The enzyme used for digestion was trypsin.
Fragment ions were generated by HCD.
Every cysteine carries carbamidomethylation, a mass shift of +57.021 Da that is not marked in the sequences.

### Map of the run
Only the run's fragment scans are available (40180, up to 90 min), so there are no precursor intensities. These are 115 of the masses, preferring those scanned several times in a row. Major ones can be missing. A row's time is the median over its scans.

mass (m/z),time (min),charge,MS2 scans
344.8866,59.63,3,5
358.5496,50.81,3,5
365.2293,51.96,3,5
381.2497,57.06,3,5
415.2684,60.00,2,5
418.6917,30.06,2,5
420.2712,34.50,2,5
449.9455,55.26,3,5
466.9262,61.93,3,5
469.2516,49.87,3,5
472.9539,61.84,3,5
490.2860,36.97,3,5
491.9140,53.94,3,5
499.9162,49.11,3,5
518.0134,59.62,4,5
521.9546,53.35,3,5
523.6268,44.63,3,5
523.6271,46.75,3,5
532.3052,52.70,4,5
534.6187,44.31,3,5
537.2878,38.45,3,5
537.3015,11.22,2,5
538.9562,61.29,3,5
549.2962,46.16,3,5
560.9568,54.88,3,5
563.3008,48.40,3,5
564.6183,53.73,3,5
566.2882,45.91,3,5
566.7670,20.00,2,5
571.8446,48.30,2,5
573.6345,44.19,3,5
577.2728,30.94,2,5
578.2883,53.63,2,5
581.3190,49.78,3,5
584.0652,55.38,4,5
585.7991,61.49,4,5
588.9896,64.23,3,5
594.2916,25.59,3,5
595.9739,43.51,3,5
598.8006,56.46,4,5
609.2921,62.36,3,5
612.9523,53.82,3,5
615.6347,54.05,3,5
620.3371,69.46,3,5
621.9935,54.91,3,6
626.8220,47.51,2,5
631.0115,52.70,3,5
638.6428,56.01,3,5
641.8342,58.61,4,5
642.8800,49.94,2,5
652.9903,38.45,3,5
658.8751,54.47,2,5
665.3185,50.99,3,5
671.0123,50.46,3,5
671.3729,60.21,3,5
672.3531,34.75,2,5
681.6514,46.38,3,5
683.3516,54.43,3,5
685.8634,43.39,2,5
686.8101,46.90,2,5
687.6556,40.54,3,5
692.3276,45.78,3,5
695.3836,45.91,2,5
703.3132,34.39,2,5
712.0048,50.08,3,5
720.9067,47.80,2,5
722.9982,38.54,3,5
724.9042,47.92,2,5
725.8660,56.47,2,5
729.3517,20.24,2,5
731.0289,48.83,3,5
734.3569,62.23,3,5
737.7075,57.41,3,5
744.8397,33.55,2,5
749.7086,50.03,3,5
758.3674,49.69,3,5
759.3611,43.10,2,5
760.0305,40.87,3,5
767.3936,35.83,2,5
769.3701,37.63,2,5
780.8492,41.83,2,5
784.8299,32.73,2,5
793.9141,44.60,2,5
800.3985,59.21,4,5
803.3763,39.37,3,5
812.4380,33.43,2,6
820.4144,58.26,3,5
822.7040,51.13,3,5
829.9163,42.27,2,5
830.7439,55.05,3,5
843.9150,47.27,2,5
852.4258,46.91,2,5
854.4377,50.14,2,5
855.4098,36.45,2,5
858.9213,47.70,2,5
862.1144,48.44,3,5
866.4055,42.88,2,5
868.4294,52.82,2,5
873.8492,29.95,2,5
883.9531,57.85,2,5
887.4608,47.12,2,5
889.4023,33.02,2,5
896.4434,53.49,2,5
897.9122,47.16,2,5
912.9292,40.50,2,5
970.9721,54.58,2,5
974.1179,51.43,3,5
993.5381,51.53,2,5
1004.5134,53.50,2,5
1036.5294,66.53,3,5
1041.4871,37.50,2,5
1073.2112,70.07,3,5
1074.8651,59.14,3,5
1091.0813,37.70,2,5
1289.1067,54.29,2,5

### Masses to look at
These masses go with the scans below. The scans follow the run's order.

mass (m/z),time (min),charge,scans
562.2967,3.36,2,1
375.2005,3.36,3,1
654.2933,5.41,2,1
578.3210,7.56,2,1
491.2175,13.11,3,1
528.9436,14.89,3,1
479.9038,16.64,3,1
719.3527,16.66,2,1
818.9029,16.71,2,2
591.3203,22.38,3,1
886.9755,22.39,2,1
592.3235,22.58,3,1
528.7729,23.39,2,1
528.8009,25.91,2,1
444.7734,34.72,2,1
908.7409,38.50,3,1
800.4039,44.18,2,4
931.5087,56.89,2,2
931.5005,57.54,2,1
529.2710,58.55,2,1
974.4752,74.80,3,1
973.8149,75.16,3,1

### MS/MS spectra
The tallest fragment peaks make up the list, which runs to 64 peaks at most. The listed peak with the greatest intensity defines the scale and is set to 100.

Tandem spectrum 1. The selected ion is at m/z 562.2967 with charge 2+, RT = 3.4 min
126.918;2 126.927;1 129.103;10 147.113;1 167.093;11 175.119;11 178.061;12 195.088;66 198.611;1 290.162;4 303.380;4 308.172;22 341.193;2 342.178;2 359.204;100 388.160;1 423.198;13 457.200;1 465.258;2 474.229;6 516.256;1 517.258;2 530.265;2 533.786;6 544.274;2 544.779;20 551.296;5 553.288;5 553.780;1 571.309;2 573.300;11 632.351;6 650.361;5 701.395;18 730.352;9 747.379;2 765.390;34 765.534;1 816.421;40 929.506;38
Leading candidate: GHLDKVDPSR
Assignment confidence: 0.99
Also possible: n/a
Fragment ions: y_3 (359.204) | b_2 (195.088) | y_7 (816.421) | y_8 (929.506) | b_7 (765.390) | b_3 (308.172) | y_6 (701.395) | b_4 (423.198) | y_5 (573.300) | y_1 (175.119) | a_2 (167.093) | b_6-H2O (632.351) | y_9++ (533.786) | y_4 (474.229) | b_5 (551.296) | b_6 (650.361) | precursor-H2O++ (553.288) | b_3-H2O (290.162) | y_3-H2O (341.193) | y_3-NH3 (342.178) | b_7-H2O (747.379) | y_8++ (465.258) | y_4-NH3 (457.200) | precursor-NH3++ (553.780)

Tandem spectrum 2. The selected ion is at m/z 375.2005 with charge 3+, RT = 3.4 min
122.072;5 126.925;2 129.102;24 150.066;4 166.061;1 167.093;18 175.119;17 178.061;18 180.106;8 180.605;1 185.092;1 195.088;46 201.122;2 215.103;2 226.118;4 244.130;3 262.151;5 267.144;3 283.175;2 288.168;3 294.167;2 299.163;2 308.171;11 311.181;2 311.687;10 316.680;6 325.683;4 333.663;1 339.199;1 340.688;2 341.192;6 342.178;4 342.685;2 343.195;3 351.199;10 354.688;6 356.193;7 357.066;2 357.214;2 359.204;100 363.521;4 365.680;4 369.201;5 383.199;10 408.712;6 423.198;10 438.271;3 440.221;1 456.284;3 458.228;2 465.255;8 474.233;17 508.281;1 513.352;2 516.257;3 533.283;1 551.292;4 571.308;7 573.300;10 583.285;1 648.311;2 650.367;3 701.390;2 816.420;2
Same neutral mass as scan 1, in a different charge state and at about the same time. Recurring here: that scan's b_6, y_1, y_3, y_4, y_5, y_6, y_7 and y_8++.
Leading candidate: GHLDKVDPSR
Assignment confidence: 0.99
Also possible: n/a
Fragment ions: y_3 (359.204) | b_2 (195.088) | a_2 (167.093) | y_4 (474.233) | y_1 (175.119) | b_3 (308.171) | b_7++ (383.199) | y_5 (573.300) | y_6++ (351.199) | b_4 (423.198) | y_8++ (465.255) | y_3++ (180.106) | y_9+++ (356.193) | b_6-H2O++ (316.680) | y_3-H2O (341.192) | y_7++ (408.712) | precursor-H2O+++ (369.201) | y_2 (262.151) | b_5 (551.292) | y_3-NH3 (342.178) | b_6++ (325.683) | int DKV (343.195) | int DK (244.130) | int LDKV (456.284) | b_5-H2O++ (267.144) | b_6 (650.367) | int VD (215.103) | int LDK (357.214) | y_7 (816.420) | y_6 (701.390) | y_6-NH3++ (342.685) | int PS (185.092) | b_5-H2O (533.283)

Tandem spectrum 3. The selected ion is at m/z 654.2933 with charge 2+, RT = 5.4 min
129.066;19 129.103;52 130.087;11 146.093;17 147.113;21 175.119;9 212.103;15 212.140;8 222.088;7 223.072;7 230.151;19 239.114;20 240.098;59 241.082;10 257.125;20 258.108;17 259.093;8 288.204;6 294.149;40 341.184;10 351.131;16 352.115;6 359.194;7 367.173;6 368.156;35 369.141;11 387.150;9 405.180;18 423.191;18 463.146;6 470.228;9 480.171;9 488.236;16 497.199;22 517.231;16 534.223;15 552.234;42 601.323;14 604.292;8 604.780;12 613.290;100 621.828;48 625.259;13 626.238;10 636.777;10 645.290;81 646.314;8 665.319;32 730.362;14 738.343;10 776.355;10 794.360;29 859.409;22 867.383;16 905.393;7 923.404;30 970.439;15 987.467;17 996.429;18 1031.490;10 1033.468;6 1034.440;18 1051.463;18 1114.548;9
Leading candidate: QQQEEIEEM(+15.99)K
Assignment confidence: 0.99
Also possible: n/a
Fragment ions: precursor-H2O++ (645.290) | b_2-NH3 (240.098) | y_1-H2O (129.103) | y_4 (552.234) | y_2 (294.149) | b_3-NH3 (368.156) | y_5 (665.319) | y_7 (923.404) | y_6 (794.360) | y_7-CH4SO (859.409) | b_4-NH3 (497.199) | y_1 (147.113) | b_2 (257.125) | b_2-H2O (239.114) | y_2-CH4SO (230.151) | y_8 (1051.463) | y_8-NH3 (1034.440) | b_8-H2O (996.429) | y_3-H2O (405.180) | y_3 (423.191) | y_8-CH4SO (987.467) | int QE (258.108) | y_4-CH4SO (488.236) | y_8-H2O++ (517.231) | b_7-H2O (867.383) | y_4-H2O (534.223) | y_6-CH4SO (730.362) | y_5-CH4SO (601.323) | b_5-H2O (625.259) | y_1-NH3 (130.087) | int QEE-H2O (369.141) | int EE-H2O (241.082) | b_6-H2O (738.343) | y_6-H2O (776.355) | b_5-NH3 (626.238) | int QEE (387.150) | int EE (259.093) | y_3-CH4SO (359.194) | y_7-H2O (905.393) | b_3-H2O (367.173)

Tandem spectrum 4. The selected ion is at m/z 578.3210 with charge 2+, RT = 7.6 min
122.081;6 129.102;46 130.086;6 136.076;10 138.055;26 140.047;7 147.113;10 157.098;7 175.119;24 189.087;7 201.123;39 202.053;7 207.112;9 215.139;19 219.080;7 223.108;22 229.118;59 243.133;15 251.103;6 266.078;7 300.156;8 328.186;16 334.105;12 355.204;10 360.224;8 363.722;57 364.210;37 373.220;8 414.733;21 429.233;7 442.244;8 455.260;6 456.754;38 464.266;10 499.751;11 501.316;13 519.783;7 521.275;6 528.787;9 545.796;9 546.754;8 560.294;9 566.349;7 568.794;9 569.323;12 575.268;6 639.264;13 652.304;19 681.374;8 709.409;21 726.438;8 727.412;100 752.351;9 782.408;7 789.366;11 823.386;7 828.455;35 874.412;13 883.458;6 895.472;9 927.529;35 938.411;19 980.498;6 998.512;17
Leading candidate: VEVTPEKTPR
Assignment confidence: 0.99
Also possible: n/a
Fragment ions: y_6 (727.412) | b_2 (229.118) | a_2 (201.123) | y_6++ (364.210) | y_7 (828.455) | y_8 (927.529) | y_1 (175.119) | y_7++ (414.733) | y_6-H2O (709.409) | b_3 (328.186) | y_4 (501.316) | precursor-H2O++ (569.323) | y_3-H2O (355.204) | y_8++ (464.266) | y_9++ (528.787) | y_3 (373.220) | b_4 (429.233) | y_9-H2O++ (519.783) | y_8-H2O++ (455.260)
Probably co-isolated: AM(+15.99)DALSEM(+15.99)EK [z=2] - y_1 (147.113) | b_2 (219.080) | b_3 (334.105) | y_5 (639.264) | y_6 (752.351) | y_7 (823.386) | y_8 (938.411)

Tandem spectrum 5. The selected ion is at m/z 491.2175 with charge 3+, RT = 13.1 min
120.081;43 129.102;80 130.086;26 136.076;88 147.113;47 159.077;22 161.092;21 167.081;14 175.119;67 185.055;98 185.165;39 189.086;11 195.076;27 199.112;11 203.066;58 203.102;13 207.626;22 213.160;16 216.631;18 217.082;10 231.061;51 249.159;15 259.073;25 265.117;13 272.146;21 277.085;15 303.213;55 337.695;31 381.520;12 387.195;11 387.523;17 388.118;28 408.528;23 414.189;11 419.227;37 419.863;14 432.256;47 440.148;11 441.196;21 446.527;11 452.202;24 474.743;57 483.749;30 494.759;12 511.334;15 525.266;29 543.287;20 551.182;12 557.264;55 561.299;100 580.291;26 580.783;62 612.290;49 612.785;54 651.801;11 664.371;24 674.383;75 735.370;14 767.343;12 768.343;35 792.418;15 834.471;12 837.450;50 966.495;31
Leading candidate: DDQM(+15.99)EYLEEKR
Assignment confidence: 0.99
Also possible: n/a
Fragment ions: y_4 (561.299) | Y immonium (136.076) | y_5 (674.383) | y_1 (175.119) | a_2 (203.066) | y_7-H2O++ (474.743) | y_2 (303.213) | y_8++ (557.264) | y_9-NH3++ (612.785) | b_2 (231.061) | y_6 (837.450) | y_9-H2O++ (612.290) | y_3 (432.256) | y_6++ (419.227) | y_7 (966.495) | y_5++ (337.695) | y_7++ (483.749) | y_8-CH4SO++ (525.266) | int M(+15.99)E-H2O (259.073) | y_3-H2O++ (207.626) | y_4-H2O++ (272.146) | y_4-H2O (543.287) | y_3++ (216.631) | int M(+15.99)E (277.085) | int M(+15.99)EY (440.148)

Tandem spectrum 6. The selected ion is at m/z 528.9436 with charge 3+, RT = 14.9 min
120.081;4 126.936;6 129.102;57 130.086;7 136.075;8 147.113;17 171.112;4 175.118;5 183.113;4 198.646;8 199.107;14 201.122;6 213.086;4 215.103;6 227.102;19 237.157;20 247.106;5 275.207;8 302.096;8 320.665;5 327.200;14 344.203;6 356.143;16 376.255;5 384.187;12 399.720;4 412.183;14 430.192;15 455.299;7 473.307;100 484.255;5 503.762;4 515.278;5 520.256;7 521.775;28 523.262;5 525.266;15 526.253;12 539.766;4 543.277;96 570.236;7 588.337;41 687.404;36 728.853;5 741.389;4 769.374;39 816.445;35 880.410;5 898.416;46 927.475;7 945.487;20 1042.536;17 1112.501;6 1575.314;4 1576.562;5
Leading candidate: KGEDLPEEVDPTKK
Assignment confidence: 0.99
Also possible: n/a
Fragment ions: y_4 (473.307) | b_5 (543.277) | y_1-H2O (129.102) | b_8 (898.416) | y_5 (588.337) | b_7 (769.374) | y_6 (687.404) | y_7 (816.445) | y_9++ (521.775) | y_4++ (237.157) | y_8 (945.487) | int PE (227.102) | y_1 (147.113) | y_9 (1042.536) | int PEE (356.143) | b_4 (430.192) | b_5-H2O (525.266) | b_4-H2O (412.183) | int PTK (327.200) | int PT (199.107) | b_5-NH3 (526.253) | y_2 (275.207) | int GED (302.096) | y_4-H2O (455.299) | y_1-NH3 (130.086) | y_8-H2O (927.475) | int PEEVD (570.236) | b_10 (1112.501) | int VD (215.103) | y_6++ (344.203) | a_5 (515.278) | y_13++ (728.853) | y_3 (376.255) | precursor-NH3+++ (523.262) | b_6++ (320.665) | b_8-H2O (880.410) | y_7-H2O++ (399.720) | int DP (213.086) | int PT-CO (171.112)

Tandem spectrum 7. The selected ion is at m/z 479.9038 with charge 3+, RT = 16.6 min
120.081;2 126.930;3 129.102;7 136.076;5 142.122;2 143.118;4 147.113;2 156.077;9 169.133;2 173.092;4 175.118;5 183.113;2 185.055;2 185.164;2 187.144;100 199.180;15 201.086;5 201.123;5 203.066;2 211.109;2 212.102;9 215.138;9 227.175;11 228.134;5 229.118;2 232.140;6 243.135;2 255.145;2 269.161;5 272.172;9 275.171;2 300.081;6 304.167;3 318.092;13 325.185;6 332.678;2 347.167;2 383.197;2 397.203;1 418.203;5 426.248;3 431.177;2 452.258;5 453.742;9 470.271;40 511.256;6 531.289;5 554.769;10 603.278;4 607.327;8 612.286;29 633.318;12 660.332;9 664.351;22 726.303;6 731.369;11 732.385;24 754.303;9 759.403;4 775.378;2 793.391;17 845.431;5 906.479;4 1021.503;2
Leading candidate: TIDSDLEGHPTPR
Assignment confidence: 0.99
Also possible: n/a
Fragment ions: a_2 (187.144) | y_4 (470.271) | y_11++ (612.286) | y_6 (664.351) | y_7 (793.391) | int DSD (318.092) | y_10++ (554.769) | y_2 (272.172) | b_2 (215.138) | y_8++ (453.742) | y_5 (607.327) | int DSD-H2O (300.081) | y_9++ (511.256) | y_4-H2O (452.258) | y_1 (175.118) | int ID-CO (201.123) | y_11-H2O++ (603.278) | y_8 (906.479) | y_5++ (304.167) | int DS-H2O (185.055) | int DS (203.066) | y_9 (1021.503) | int IDSD (431.177) | y_6++ (332.678) | int LE (243.135) | y_7-H2O (775.378) | y_2-NH3 (255.145) | int ID (229.118) | y_7++ (397.203)

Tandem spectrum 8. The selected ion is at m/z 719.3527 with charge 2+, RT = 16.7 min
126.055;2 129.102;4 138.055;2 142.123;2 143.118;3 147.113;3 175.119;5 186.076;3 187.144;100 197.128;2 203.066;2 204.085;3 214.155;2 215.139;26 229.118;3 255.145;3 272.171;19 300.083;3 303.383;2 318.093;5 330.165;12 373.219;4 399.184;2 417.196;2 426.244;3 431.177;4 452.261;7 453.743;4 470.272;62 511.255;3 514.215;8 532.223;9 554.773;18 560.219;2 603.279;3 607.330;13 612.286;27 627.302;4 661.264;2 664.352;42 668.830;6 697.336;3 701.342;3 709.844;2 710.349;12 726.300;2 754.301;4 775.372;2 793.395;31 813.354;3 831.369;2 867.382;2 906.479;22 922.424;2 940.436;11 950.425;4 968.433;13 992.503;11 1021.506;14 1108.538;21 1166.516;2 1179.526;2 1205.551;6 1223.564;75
Same neutral mass as scan 7, in a different charge state and at about the same time. Shared peaks include that scan's y_6, y_7, y_8, y_8++, y_9, y_9++, y_10++ and y_11++.
Leading candidate: TIDSDLEGHPTPR
Assignment confidence: 0.99
Also possible: n/a
Fragment ions: a_2 (187.144) | y_11 (1223.564) | y_4 (470.272) | y_6 (664.352) | y_7 (793.395) | y_11++ (612.286) | b_2 (215.139) | y_8 (906.479) | y_10 (1108.538) | y_2 (272.171) | y_10++ (554.773) | y_9 (1021.506) | b_9 (968.433) | y_5 (607.330) | precursor-H2O++ (710.349) | b_3 (330.165) | a_9 (940.436) | b_5 (532.223) | b_5-H2O (514.215) | y_4-H2O (452.261) | y_12++ (668.830) | y_11-H2O (1205.551) | int DSD (318.093) | y_1 (175.119) | y_3 (373.219) | y_8++ (453.743) | b_9-H2O (950.425) | int IDSD (431.177) | b_6-H2O (627.302) | int DSD-H2O (300.083) | y_9++ (511.255) | y_11-H2O++ (603.279) | int ID (229.118) | b_8-H2O (813.354) | y_2-NH3 (255.145) | int DS (203.066) | b_2-H2O (197.128) | b_4 (417.196) | b_8 (831.369) | b_4-H2O (399.184)

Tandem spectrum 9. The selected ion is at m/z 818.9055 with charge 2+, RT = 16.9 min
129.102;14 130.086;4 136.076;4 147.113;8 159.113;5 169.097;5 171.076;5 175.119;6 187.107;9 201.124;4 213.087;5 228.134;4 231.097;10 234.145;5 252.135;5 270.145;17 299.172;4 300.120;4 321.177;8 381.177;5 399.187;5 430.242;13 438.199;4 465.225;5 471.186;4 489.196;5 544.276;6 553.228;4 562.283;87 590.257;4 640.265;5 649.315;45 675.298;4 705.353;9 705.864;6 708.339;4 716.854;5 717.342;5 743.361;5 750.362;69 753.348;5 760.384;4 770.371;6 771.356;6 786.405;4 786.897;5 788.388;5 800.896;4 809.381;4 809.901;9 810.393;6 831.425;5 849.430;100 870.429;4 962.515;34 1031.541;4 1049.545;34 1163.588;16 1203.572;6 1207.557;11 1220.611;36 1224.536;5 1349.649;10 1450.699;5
Leading candidate: VSTEGNSIVTSPGSSSK
Assignment confidence: 0.99
Also possible: n/a
Fragment ions: y_9 (849.430) | y_6 (562.283) | y_8 (750.362) | y_7 (649.315) | y_13 (1220.611) | y_10 (962.515) | y_11 (1049.545) | b_3-H2O (270.145) | y_12 (1163.588) | y_1-H2O (129.102) | int TE (231.097) | y_14 (1349.649) | precursor-H2O++ (809.901) | b_2 (187.107) | y_1 (147.113) | y_3 (321.177) | y_6-H2O (544.276) | b_8-H2O (770.371) | precursor-NH3++ (810.393) | b_8-NH3 (771.356) | y_5 (465.225) | int TE-H2O (213.087) | y_15 (1450.699) | y_15-NH3++ (717.342) | a_2 (159.113) | y_9-H2O (831.425) | y_2 (234.145) | y_15-H2O++ (716.854) | b_4-H2O (399.187) | b_2-H2O (169.097) | int SI (201.124) | b_7 (675.298) | y_11-H2O (1031.541) | y_1-NH3 (130.086)

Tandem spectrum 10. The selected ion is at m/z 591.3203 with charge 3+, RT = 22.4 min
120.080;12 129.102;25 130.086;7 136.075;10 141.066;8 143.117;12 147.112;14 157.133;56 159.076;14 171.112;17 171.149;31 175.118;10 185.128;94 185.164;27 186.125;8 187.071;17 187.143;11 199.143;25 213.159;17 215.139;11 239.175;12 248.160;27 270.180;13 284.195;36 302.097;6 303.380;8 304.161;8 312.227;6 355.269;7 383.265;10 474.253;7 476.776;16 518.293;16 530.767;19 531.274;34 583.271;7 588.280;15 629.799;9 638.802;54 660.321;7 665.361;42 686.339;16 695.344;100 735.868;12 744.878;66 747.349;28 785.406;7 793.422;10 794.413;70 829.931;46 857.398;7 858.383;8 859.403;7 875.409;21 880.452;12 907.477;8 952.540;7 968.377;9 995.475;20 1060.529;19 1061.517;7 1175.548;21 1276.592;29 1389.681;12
Leading candidate: IAVVLTDGKQSEGPETK
Assignment confidence: 0.99
Also possible: n/a
Fragment ions: y_13++ (695.344) | b_2 (185.128) | y_15++ (794.413) | y_14++ (744.878) | a_2 (157.133) | y_12++ (638.802) | y_16++ (829.931) | b_3 (284.195) | y_5 (531.274) | int VV-CO (171.149) | y_12 (1276.592) | y_7 (747.349) | int VL-CO (185.164) | y_2 (248.160) | y_1-H2O (129.102) | int VV (199.143) | y_11 (1175.548) | y_8 (875.409) | y_10++ (530.767) | y_10 (1060.529) | int VL (213.159) | int EG (187.071) | int AV (171.112) | y_13-H2O++ (686.339) | y_11++ (588.280) | int EG-CO (159.076) | y_1 (147.112) | int AVV (270.180) | y_13 (1389.681) | int AV-CO (143.117) | y_14-H2O++ (735.868) | int LT (215.139) | int LT-CO (187.143) | b_4 (383.265) | y_12-H2O++ (629.799) | y_8-NH3 (858.383) | int GK (186.125) | a_4 (355.269) | y_15-H2O++ (785.406) | y_4 (474.253) | y_8-H2O (857.398) | y_1-NH3 (130.086) | y_6 (660.321) | int VVL (312.227)

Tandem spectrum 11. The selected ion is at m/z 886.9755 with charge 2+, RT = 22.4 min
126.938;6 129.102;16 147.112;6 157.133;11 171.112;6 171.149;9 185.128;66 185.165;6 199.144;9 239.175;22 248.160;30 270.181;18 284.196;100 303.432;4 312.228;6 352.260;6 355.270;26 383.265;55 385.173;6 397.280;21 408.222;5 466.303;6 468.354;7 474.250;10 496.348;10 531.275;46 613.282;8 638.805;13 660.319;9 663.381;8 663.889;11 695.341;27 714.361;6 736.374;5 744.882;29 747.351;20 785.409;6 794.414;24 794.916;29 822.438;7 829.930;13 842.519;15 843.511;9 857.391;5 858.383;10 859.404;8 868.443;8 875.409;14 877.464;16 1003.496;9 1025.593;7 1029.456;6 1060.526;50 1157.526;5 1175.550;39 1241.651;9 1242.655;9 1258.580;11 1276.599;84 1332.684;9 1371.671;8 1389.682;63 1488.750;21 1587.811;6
Leading candidate: IAVVLTDGKQSEGPETK via the M+1 peak
Assignment confidence: 0.99
Also possible: n/a
Fragment ions: b_3 (284.196) | y_12 (1276.599) | b_2 (185.128) | y_13 (1389.682) | b_4 (383.265) | y_10 (1060.526) | y_5 (531.275) | y_11 (1175.550) | y_2 (248.160) | y_14++ (744.882) | y_15++ isotope (794.916) | y_13++ (695.341) | a_4 (355.270) | y_15++ (794.414) | y_14 (1488.750) | y_7 (747.351) | int AVV (270.181) | precursor-H2O++ (877.464) | y_1-H2O (129.102) | y_8 (875.409) | y_12++ (638.805) | y_16++ (829.930) | y_12-H2O (1258.580) | a_2 (157.133) | y_4 (474.250) | b_5 (496.348) | y_8-NH3 (858.383) | y_6 (660.319) | int VV-CO (171.149) | int VV (199.144) | y_9 (1003.496) | y_13-H2O (1371.671) | a_5 (468.354) | b_10 (1025.593) | int GPET (385.173) | y_1 (147.112) | int AV (171.112) | y_15-H2O++ (785.409) | y_15 (1587.811) | int VVL (312.228) | y_14-NH3++ (736.374) | y_8-H2O (857.391)

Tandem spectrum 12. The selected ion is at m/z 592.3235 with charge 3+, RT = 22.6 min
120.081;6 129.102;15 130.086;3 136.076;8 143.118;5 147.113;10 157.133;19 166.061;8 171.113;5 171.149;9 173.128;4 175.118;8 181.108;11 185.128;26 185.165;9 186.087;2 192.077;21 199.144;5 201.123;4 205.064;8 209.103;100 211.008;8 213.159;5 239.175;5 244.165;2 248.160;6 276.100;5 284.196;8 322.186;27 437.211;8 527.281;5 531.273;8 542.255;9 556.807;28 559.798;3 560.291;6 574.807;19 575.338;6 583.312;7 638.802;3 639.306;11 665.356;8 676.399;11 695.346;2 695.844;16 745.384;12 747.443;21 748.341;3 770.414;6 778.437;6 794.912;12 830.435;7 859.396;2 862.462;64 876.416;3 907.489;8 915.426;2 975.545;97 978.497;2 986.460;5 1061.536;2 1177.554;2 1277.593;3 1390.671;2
Leading candidate: IAVVLTDGKQSEGPETK via the M+3 peak
Assignment confidence: 0.80
Also possible: IAVVLTDGKQ(+0.98)SEGPETK via the M+2 peak, 0.10
Fragment ions (top candidate): b_2 (185.128) | a_2 (157.133) | y_13++ isotope (695.844) | y_1-H2O (129.102) | y_12++ isotope (639.306) | y_1 (147.113) | b_3 (284.196) | y_5 (531.273) | y_2 (248.160) | y_12++ (638.802) | y_1-NH3 (130.086) | y_13++ (695.346)

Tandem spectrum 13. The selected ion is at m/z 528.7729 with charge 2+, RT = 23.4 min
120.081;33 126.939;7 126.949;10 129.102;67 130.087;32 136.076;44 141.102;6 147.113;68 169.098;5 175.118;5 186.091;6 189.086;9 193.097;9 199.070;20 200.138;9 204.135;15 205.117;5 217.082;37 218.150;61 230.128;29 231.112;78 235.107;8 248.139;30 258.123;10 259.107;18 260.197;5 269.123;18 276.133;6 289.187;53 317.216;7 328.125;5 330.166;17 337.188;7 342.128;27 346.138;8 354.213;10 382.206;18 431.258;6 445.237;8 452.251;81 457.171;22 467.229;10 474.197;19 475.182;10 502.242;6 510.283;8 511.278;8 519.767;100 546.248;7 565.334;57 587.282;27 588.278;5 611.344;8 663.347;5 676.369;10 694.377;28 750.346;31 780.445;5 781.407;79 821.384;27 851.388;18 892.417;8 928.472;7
Leading candidate: QFSEIYAAK
Assignment confidence: 0.99
Also possible: n/a
Fragment ions: precursor-H2O++ (519.767) | y_4 (452.251) | y_7 (781.407) | y_1 (147.113) | y_1-H2O (129.102) | y_2 (218.150) | y_5 (565.334) | y_3 (289.187) | Y immonium (136.076) | int SE (217.082) | F immonium (120.081) | y_1-NH3 (130.087) | b_6-H2O (750.346) | a_2 (248.139) | y_6 (694.377) | b_7-H2O (821.384) | b_5-H2O (587.282) | int SE-H2O (199.070) | b_4-H2O (474.197) | b_2-NH3 (259.107) | y_7-H2O++ (382.206) | int SEI (330.166) | b_2-H2O (258.123) | y_6-H2O (676.369) | b_4-NH3 (475.182) | y_2-H2O (200.138) | int SE-CO (189.086) | int FS (235.107) | b_3-NH3 (346.138) | b_8-H2O (892.417) | y_8 (928.472) | b_2 (276.133)

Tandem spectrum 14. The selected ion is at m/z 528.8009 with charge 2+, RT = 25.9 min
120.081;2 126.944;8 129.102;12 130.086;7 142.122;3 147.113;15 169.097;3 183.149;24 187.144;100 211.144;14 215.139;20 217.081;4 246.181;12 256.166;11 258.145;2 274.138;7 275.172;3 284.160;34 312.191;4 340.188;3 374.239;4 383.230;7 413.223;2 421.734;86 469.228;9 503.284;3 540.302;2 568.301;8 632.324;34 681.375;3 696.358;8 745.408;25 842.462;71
Leading candidate: TIPLEEVQK
Assignment confidence: 0.99
Also possible: n/a
Fragment ions: a_2 (187.144) | y_7++ (421.734) | y_7 (842.462) | y_5 (632.324) | y_6 (745.408) | int IP-CO (183.149) | b_2 (215.139) | y_1 (147.113) | int IP (211.144) | y_1-H2O (129.102) | int PLEE (469.228) | int PLEEV (568.301) | int PLEEVQ (696.358) | y_1-NH3 (130.086) | y_3 (374.239) | b_3 (312.191) | y_4 (503.284) | int PLE (340.188) | y_2 (275.172) | y_7-NH3++ (413.223) | y_2-NH3 (258.145)

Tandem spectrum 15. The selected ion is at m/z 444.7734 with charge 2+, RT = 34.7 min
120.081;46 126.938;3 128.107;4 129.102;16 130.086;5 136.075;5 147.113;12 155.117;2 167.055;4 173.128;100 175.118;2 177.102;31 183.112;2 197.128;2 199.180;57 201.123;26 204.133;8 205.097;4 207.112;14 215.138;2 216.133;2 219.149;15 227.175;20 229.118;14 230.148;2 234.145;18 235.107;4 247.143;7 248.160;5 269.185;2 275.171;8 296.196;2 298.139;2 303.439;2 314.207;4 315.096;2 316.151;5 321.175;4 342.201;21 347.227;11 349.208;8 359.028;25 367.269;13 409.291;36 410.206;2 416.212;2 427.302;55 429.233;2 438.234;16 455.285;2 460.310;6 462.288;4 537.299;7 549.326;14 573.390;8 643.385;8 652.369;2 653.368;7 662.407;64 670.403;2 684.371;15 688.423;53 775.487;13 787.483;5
Leading candidate: TVDLLLSK
Assignment confidence: 0.98
Also possible: n/a
Fragment ions: a_2 (173.128) | y_6 (688.423) | b_2 (201.123) | int DLL (342.201) | y_2 (234.145) | y_1-H2O (129.102) | y_1 (147.113) | y_3 (347.227) | y_5 (573.390) | y_4 (460.310) | y_1-NH3 (130.086) | b_3 (316.151) | y_7 (787.483) | int LLS (314.207) | int LLS-H2O (296.196) | y_2-H2O (216.133) | int DLLL (455.285) | b_2-H2O (183.112) | y_6-H2O (670.403) | b_3-H2O (298.139) | b_4 (429.233)

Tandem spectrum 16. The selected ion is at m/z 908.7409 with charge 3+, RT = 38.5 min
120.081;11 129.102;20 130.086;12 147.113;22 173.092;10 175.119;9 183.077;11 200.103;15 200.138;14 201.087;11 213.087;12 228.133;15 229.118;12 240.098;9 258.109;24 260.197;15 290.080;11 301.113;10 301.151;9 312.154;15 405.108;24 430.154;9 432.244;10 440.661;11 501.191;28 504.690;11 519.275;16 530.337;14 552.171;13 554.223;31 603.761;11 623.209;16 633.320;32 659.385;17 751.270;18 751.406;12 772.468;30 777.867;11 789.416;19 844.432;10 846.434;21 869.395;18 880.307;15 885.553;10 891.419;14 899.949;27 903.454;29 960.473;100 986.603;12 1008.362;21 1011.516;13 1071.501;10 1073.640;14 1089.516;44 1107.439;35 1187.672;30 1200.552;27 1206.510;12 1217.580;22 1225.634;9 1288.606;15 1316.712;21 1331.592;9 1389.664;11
Leading candidate: CEDFAQEQVVETAQEGGGGVNSGDIK
Assignment confidence: 0.99
Also possible: n/a
Fragment ions: y_11 (960.473) | y_12 (1089.516) | b_9 (1107.439) | y_6 (633.320) | y_10 (903.454) | y_13-NH3 (1200.552) | int QE (258.109) | b_3 (405.108) | y_1 (147.113) | y_13 (1217.580) | b_8 (1008.362) | y_9 (846.434) | y_1-H2O (129.102) | y_8 (789.416) | b_6 (751.270) | y_5 (519.275) | b_5 (623.209) | y_2 (260.197) | int AQ (200.103) | y_14 (1288.606) | int QV (228.133) | b_7 (880.307) | int QV-CO (200.138) | b_4 (552.171) | int VE (229.118) | y_1-NH3 (130.086) | b_10 (1206.510) | F immonium (120.081) | y_15 (1389.664) | b_2 (290.080) | int EGGG (301.113) | int TA (173.092) | y_4 (432.244) | y_12-H2O (1071.501) | int TAQ (301.151) | int QE-H2O (240.098)

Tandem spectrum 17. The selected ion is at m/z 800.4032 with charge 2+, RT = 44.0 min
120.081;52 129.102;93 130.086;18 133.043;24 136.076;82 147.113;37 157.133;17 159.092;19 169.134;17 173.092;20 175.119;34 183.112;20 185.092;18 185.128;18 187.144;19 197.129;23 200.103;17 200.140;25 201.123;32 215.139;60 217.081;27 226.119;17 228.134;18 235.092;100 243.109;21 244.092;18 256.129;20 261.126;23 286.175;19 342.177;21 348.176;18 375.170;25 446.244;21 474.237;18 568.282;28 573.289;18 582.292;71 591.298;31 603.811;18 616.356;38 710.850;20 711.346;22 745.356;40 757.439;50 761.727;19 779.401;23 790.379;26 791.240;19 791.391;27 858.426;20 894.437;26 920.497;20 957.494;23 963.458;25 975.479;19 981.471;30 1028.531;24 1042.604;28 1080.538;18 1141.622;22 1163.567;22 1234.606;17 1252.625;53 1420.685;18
Leading candidate: AKVM(+15.99)AVYDSVTAITD
Assignment confidence: 0.99
Also possible: n/a
Fragment ions: y_2 (235.092) | Y immonium (136.076) | b_11-H2O++ (582.292) | b_12 (1252.625) | b_6 (616.356) | b_11++ (591.298) | b_9 (981.471) | precursor-H2O++ (791.391) | y_2-H2O (217.081) | b_8 (894.437) | b_2 (200.140) | b_9-H2O (963.458) | b_11-H2O (1163.567) | b_4 (446.244) | b_2-NH3 (183.112) | int TAI (286.175) | y_3 (348.176) | b_10 (1080.538) | b_12-H2O (1234.606)

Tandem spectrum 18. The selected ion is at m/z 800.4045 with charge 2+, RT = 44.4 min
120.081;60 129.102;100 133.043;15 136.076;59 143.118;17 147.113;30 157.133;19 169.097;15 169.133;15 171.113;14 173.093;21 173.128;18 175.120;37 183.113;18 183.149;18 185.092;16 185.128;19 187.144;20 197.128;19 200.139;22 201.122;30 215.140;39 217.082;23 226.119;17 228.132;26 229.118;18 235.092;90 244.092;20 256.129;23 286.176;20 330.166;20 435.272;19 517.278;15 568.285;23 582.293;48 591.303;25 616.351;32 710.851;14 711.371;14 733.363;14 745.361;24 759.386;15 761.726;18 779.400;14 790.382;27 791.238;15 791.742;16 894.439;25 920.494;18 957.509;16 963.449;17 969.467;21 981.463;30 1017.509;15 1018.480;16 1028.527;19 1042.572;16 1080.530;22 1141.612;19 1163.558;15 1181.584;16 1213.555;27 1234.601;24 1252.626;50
Same precursor as scan 17 and at about the same time. The peaks in common include scan 17's b_2, b_6, b_8, b_9, b_10, b_11++, b_12 and y_2.
Leading candidate: AKVM(+15.99)AVYDSVTAITD
Assignment confidence: 0.99
Also possible: n/a
Fragment ions: y_2 (235.092) | Y immonium (136.076) | b_12 (1252.626) | b_11-H2O++ (582.293) | b_6 (616.351) | b_9 (981.463) | b_8 (894.439) | b_11++ (591.303) | b_12-H2O (1234.601) | y_2-H2O (217.082) | b_10 (1080.530) | b_2 (200.139) | y_3-H2O (330.166) | int TAI (286.176) | b_2-NH3 (183.113) | b_9-H2O (963.449) | b_11 (1181.584) | b_11-H2O (1163.558) | b_5 (517.278) | b_7 (779.400)

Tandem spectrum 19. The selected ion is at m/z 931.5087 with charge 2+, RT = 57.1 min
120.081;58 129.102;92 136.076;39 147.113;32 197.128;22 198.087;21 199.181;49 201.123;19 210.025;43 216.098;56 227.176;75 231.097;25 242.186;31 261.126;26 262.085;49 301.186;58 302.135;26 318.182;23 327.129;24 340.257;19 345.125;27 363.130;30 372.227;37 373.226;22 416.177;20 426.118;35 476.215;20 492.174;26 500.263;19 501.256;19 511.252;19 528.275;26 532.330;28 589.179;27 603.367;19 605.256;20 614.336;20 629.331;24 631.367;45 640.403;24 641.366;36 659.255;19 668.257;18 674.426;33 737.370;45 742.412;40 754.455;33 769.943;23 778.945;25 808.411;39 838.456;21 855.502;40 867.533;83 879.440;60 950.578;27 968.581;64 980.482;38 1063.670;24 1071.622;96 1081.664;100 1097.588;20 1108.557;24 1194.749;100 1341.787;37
Leading candidate: ILLKGDNITLLM(+15.99)NTEAS
Assignment confidence: 0.90
Also possible: n/a
Fragment ions: b_10 (1081.664) | b_11 (1194.749) | b_8 (867.533) | b_2 (227.176) | b_9 (968.581) | a_2 (199.181) | b_12 (1341.787) | b_7 (754.455) | b_10-H2O++ (532.330) | b_9-H2O (950.578) | int M(+15.99)NTE (492.174) | int TEA (302.135) | b_14++ (778.945) | y_10 (1108.557) | b_6 (640.403) | b_14-H2O++ (769.943) | int NTEA (416.177) | b_3 (340.257) | y_6 (668.257)

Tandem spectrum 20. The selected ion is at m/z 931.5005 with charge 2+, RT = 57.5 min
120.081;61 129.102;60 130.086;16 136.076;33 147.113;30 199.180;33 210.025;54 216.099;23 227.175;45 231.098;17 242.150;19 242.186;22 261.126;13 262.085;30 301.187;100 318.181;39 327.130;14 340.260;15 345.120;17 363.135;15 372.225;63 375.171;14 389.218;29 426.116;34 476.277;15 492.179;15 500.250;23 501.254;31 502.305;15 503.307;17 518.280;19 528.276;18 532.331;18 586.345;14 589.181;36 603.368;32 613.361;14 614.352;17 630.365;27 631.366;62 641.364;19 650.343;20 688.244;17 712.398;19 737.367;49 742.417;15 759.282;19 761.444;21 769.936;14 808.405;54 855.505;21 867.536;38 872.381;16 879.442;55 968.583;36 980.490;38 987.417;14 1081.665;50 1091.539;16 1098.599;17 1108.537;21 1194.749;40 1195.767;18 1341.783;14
Same precursor as scan 19 and at about the same time. Recurring here: scan 19's b_2, b_3, b_8, b_9, b_10, b_11 and b_12.
Leading candidate: ILLKGDNITLLM(+15.99)NTEAS
Assignment confidence: 0.99
Also possible: n/a
Fragment ions: b_10 (1081.665) | b_2 (227.175) | b_11 (1194.749) | b_8 (867.536) | b_9 (968.583) | a_2 (199.180) | b_10-H2O++ (532.331) | y_10-NH3 (1091.539) | b_9-NH3++ (476.277) | b_3 (340.260) | b_14-H2O++ (769.936) | b_12 (1341.783)

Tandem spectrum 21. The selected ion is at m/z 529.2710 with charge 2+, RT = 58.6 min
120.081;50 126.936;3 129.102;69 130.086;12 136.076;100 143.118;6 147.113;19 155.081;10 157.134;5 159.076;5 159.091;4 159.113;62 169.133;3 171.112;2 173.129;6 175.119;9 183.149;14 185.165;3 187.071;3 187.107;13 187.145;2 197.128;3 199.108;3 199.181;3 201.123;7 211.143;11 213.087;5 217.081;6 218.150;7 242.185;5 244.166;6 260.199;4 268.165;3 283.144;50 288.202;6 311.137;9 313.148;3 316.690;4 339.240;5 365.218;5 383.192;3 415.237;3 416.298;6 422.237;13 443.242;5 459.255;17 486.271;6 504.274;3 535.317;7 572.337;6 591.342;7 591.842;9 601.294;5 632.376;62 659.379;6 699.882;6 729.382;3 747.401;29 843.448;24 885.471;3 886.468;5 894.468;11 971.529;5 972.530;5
Leading candidate: YFDPLGFAK
Assignment confidence: 0.99
Also possible: n/a
Fragment ions: Y immonium (136.076) | y_1-H2O (129.102) | y_6 (632.376) | a_2 (283.144) | F immonium (120.081) | y_7 (747.401) | y_1 (147.113) | int PL-CO (183.149) | y_4 (422.237) | y_1-NH3 (130.086) | int PL (211.143) | y_8 (894.468) | b_2 (311.137) | y_2 (218.150) | y_5 (535.317) | y_2-NH3 (201.123) | int LG-CO (143.118) | int PLGFA (486.271) | y_3 (365.218) | int DP (213.087) | y_6++ (316.690) | int DPLG (383.192) | y_7-H2O (729.382) | y_5++ (268.165) | int LG (171.112)

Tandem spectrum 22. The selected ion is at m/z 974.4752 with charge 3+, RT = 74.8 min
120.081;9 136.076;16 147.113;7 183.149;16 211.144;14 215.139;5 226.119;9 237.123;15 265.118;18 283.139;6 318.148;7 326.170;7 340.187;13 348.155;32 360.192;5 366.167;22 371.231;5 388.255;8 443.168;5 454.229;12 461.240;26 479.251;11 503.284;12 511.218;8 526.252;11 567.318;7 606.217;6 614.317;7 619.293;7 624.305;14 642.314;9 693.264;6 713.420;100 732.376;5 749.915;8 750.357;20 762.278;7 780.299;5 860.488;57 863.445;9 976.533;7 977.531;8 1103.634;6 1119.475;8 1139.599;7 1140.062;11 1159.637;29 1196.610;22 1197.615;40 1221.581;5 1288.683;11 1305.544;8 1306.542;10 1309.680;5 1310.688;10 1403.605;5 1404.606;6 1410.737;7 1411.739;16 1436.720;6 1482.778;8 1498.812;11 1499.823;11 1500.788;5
Leading candidate: TYTIYPQGCYSSPLEGELFPLN(+0.98)QLK via the M+2 peak
Assignment confidence: 0.85
Also possible: n/a
Fragment ions: y_6 (713.420) | y_7 (860.488) | b_3-H2O (348.155) | y_10 (1159.637) | b_4-H2O (461.240) | b_3 (366.167) | b_2 (265.118) | int PL-CO (183.149) | Y immonium (136.076) | a_2 (237.123) | b_5-H2O (624.305) | int PL (211.144) | int PLE (340.187) | y_4 (503.284) | int PLN(+0.98)Q (454.229) | y_11 (1288.683) | y_13 isotope (1499.823) | int PLEGE (526.252) | y_13 (1498.812) | b_4 (479.251) | F immonium (120.081) | b_5 (642.314) | int PQ (226.119) | y_3 (388.255) | y_13++ (749.915) | y_1 (147.113) | int PLN(+0.98)QL (567.318) | a_5 (614.317) | int PLN(+0.98) (326.170) | int PQGCYS (693.264) | int PQG (283.139) | b_12-H2O isotope (1404.606) | int TI (215.139) | int PQGC (443.168) | b_12-H2O (1403.605) | y_3-NH3 (371.231)

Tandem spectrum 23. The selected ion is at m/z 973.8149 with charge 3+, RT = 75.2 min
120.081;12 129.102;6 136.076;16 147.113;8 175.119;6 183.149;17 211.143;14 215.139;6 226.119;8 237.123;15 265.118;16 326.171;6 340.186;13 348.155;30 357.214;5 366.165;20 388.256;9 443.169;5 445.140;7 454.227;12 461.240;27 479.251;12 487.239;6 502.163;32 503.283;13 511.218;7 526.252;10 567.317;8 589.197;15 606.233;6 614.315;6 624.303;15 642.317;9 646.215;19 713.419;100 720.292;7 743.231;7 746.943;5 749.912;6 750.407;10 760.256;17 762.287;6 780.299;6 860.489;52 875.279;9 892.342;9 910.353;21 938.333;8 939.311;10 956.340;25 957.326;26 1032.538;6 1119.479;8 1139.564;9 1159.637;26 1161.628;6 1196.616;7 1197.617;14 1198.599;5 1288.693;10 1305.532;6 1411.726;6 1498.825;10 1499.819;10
Leading candidate: TYTIYPQGCYSSPLEGELFPLN(+0.98)QLK
Assignment confidence: 0.98
Also possible: n/a
Fragment ions: y_6 (713.419) | y_7 (860.489) | b_3-H2O (348.155) | b_4-H2O (461.240) | y_10 (1159.637) | b_3 (366.165) | int PL-CO (183.149) | b_2 (265.118) | Y immonium (136.076) | a_2 (237.123) | b_5-H2O (624.303) | int PL (211.143) | int PLE (340.186) | y_4 (503.283) | F immonium (120.081) | int PLN(+0.98)Q (454.227) | b_4 (479.251) | int PLEGE (526.252) | y_13 isotope (1499.819) | y_13++ isotope (750.407) | y_13 (1498.825) | b_5 (642.317) | y_3 (388.256) | y_20++ (1139.564) | int PLN(+0.98)QL (567.317) | y_1 (147.113) | int PQ (226.119) | int PLN(+0.98) (326.171) | int TI (215.139) | int PQGCY (606.233) | a_5 (614.315) | y_1-H2O (129.102) | y_13++ (749.912) | int PQGC (443.169) | y_6++ (357.214)

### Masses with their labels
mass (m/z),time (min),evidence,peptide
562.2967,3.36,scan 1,GHLDKVDPSR
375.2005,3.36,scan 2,GHLDKVDPSR
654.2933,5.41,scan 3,QQQEEIEEM(+15.99)K
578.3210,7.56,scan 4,VEVTPEKTPR
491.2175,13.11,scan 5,DDQM(+15.99)EYLEEKR
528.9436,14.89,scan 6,KGEDLPEEVDPTKK
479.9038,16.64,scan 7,TIDSDLEGHPTPR
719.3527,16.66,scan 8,TIDSDLEGHPTPR
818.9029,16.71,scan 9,VSTEGNSIVTSPGSSSK
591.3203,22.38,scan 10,IAVVLTDGKQSEGPETK
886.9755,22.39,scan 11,IAVVLTDGKQSEGPETK via the M+1 peak
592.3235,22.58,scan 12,IAVVLTDGKQSEGPETK via the M+3 peak (uncertain)
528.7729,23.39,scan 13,QFSEIYAAK
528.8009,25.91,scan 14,TIPLEEVQK
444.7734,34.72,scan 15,TVDLLLSK
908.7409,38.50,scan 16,CEDFAQEQVVETAQEGGGGVNSGDIK
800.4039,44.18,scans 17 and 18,AKVM(+15.99)AVYDSVTAITD
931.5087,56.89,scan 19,ILLKGDNITLLM(+15.99)NTEAS
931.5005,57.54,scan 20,ILLKGDNITLLM(+15.99)NTEAS
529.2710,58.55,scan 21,YFDPLGFAK
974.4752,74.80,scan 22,TYTIYPQGCYSSPLEGELFPLN(+0.98)QLK via the M+2 peak
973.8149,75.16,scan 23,TYTIYPQGCYSSPLEGELFPLN(+0.98)QLK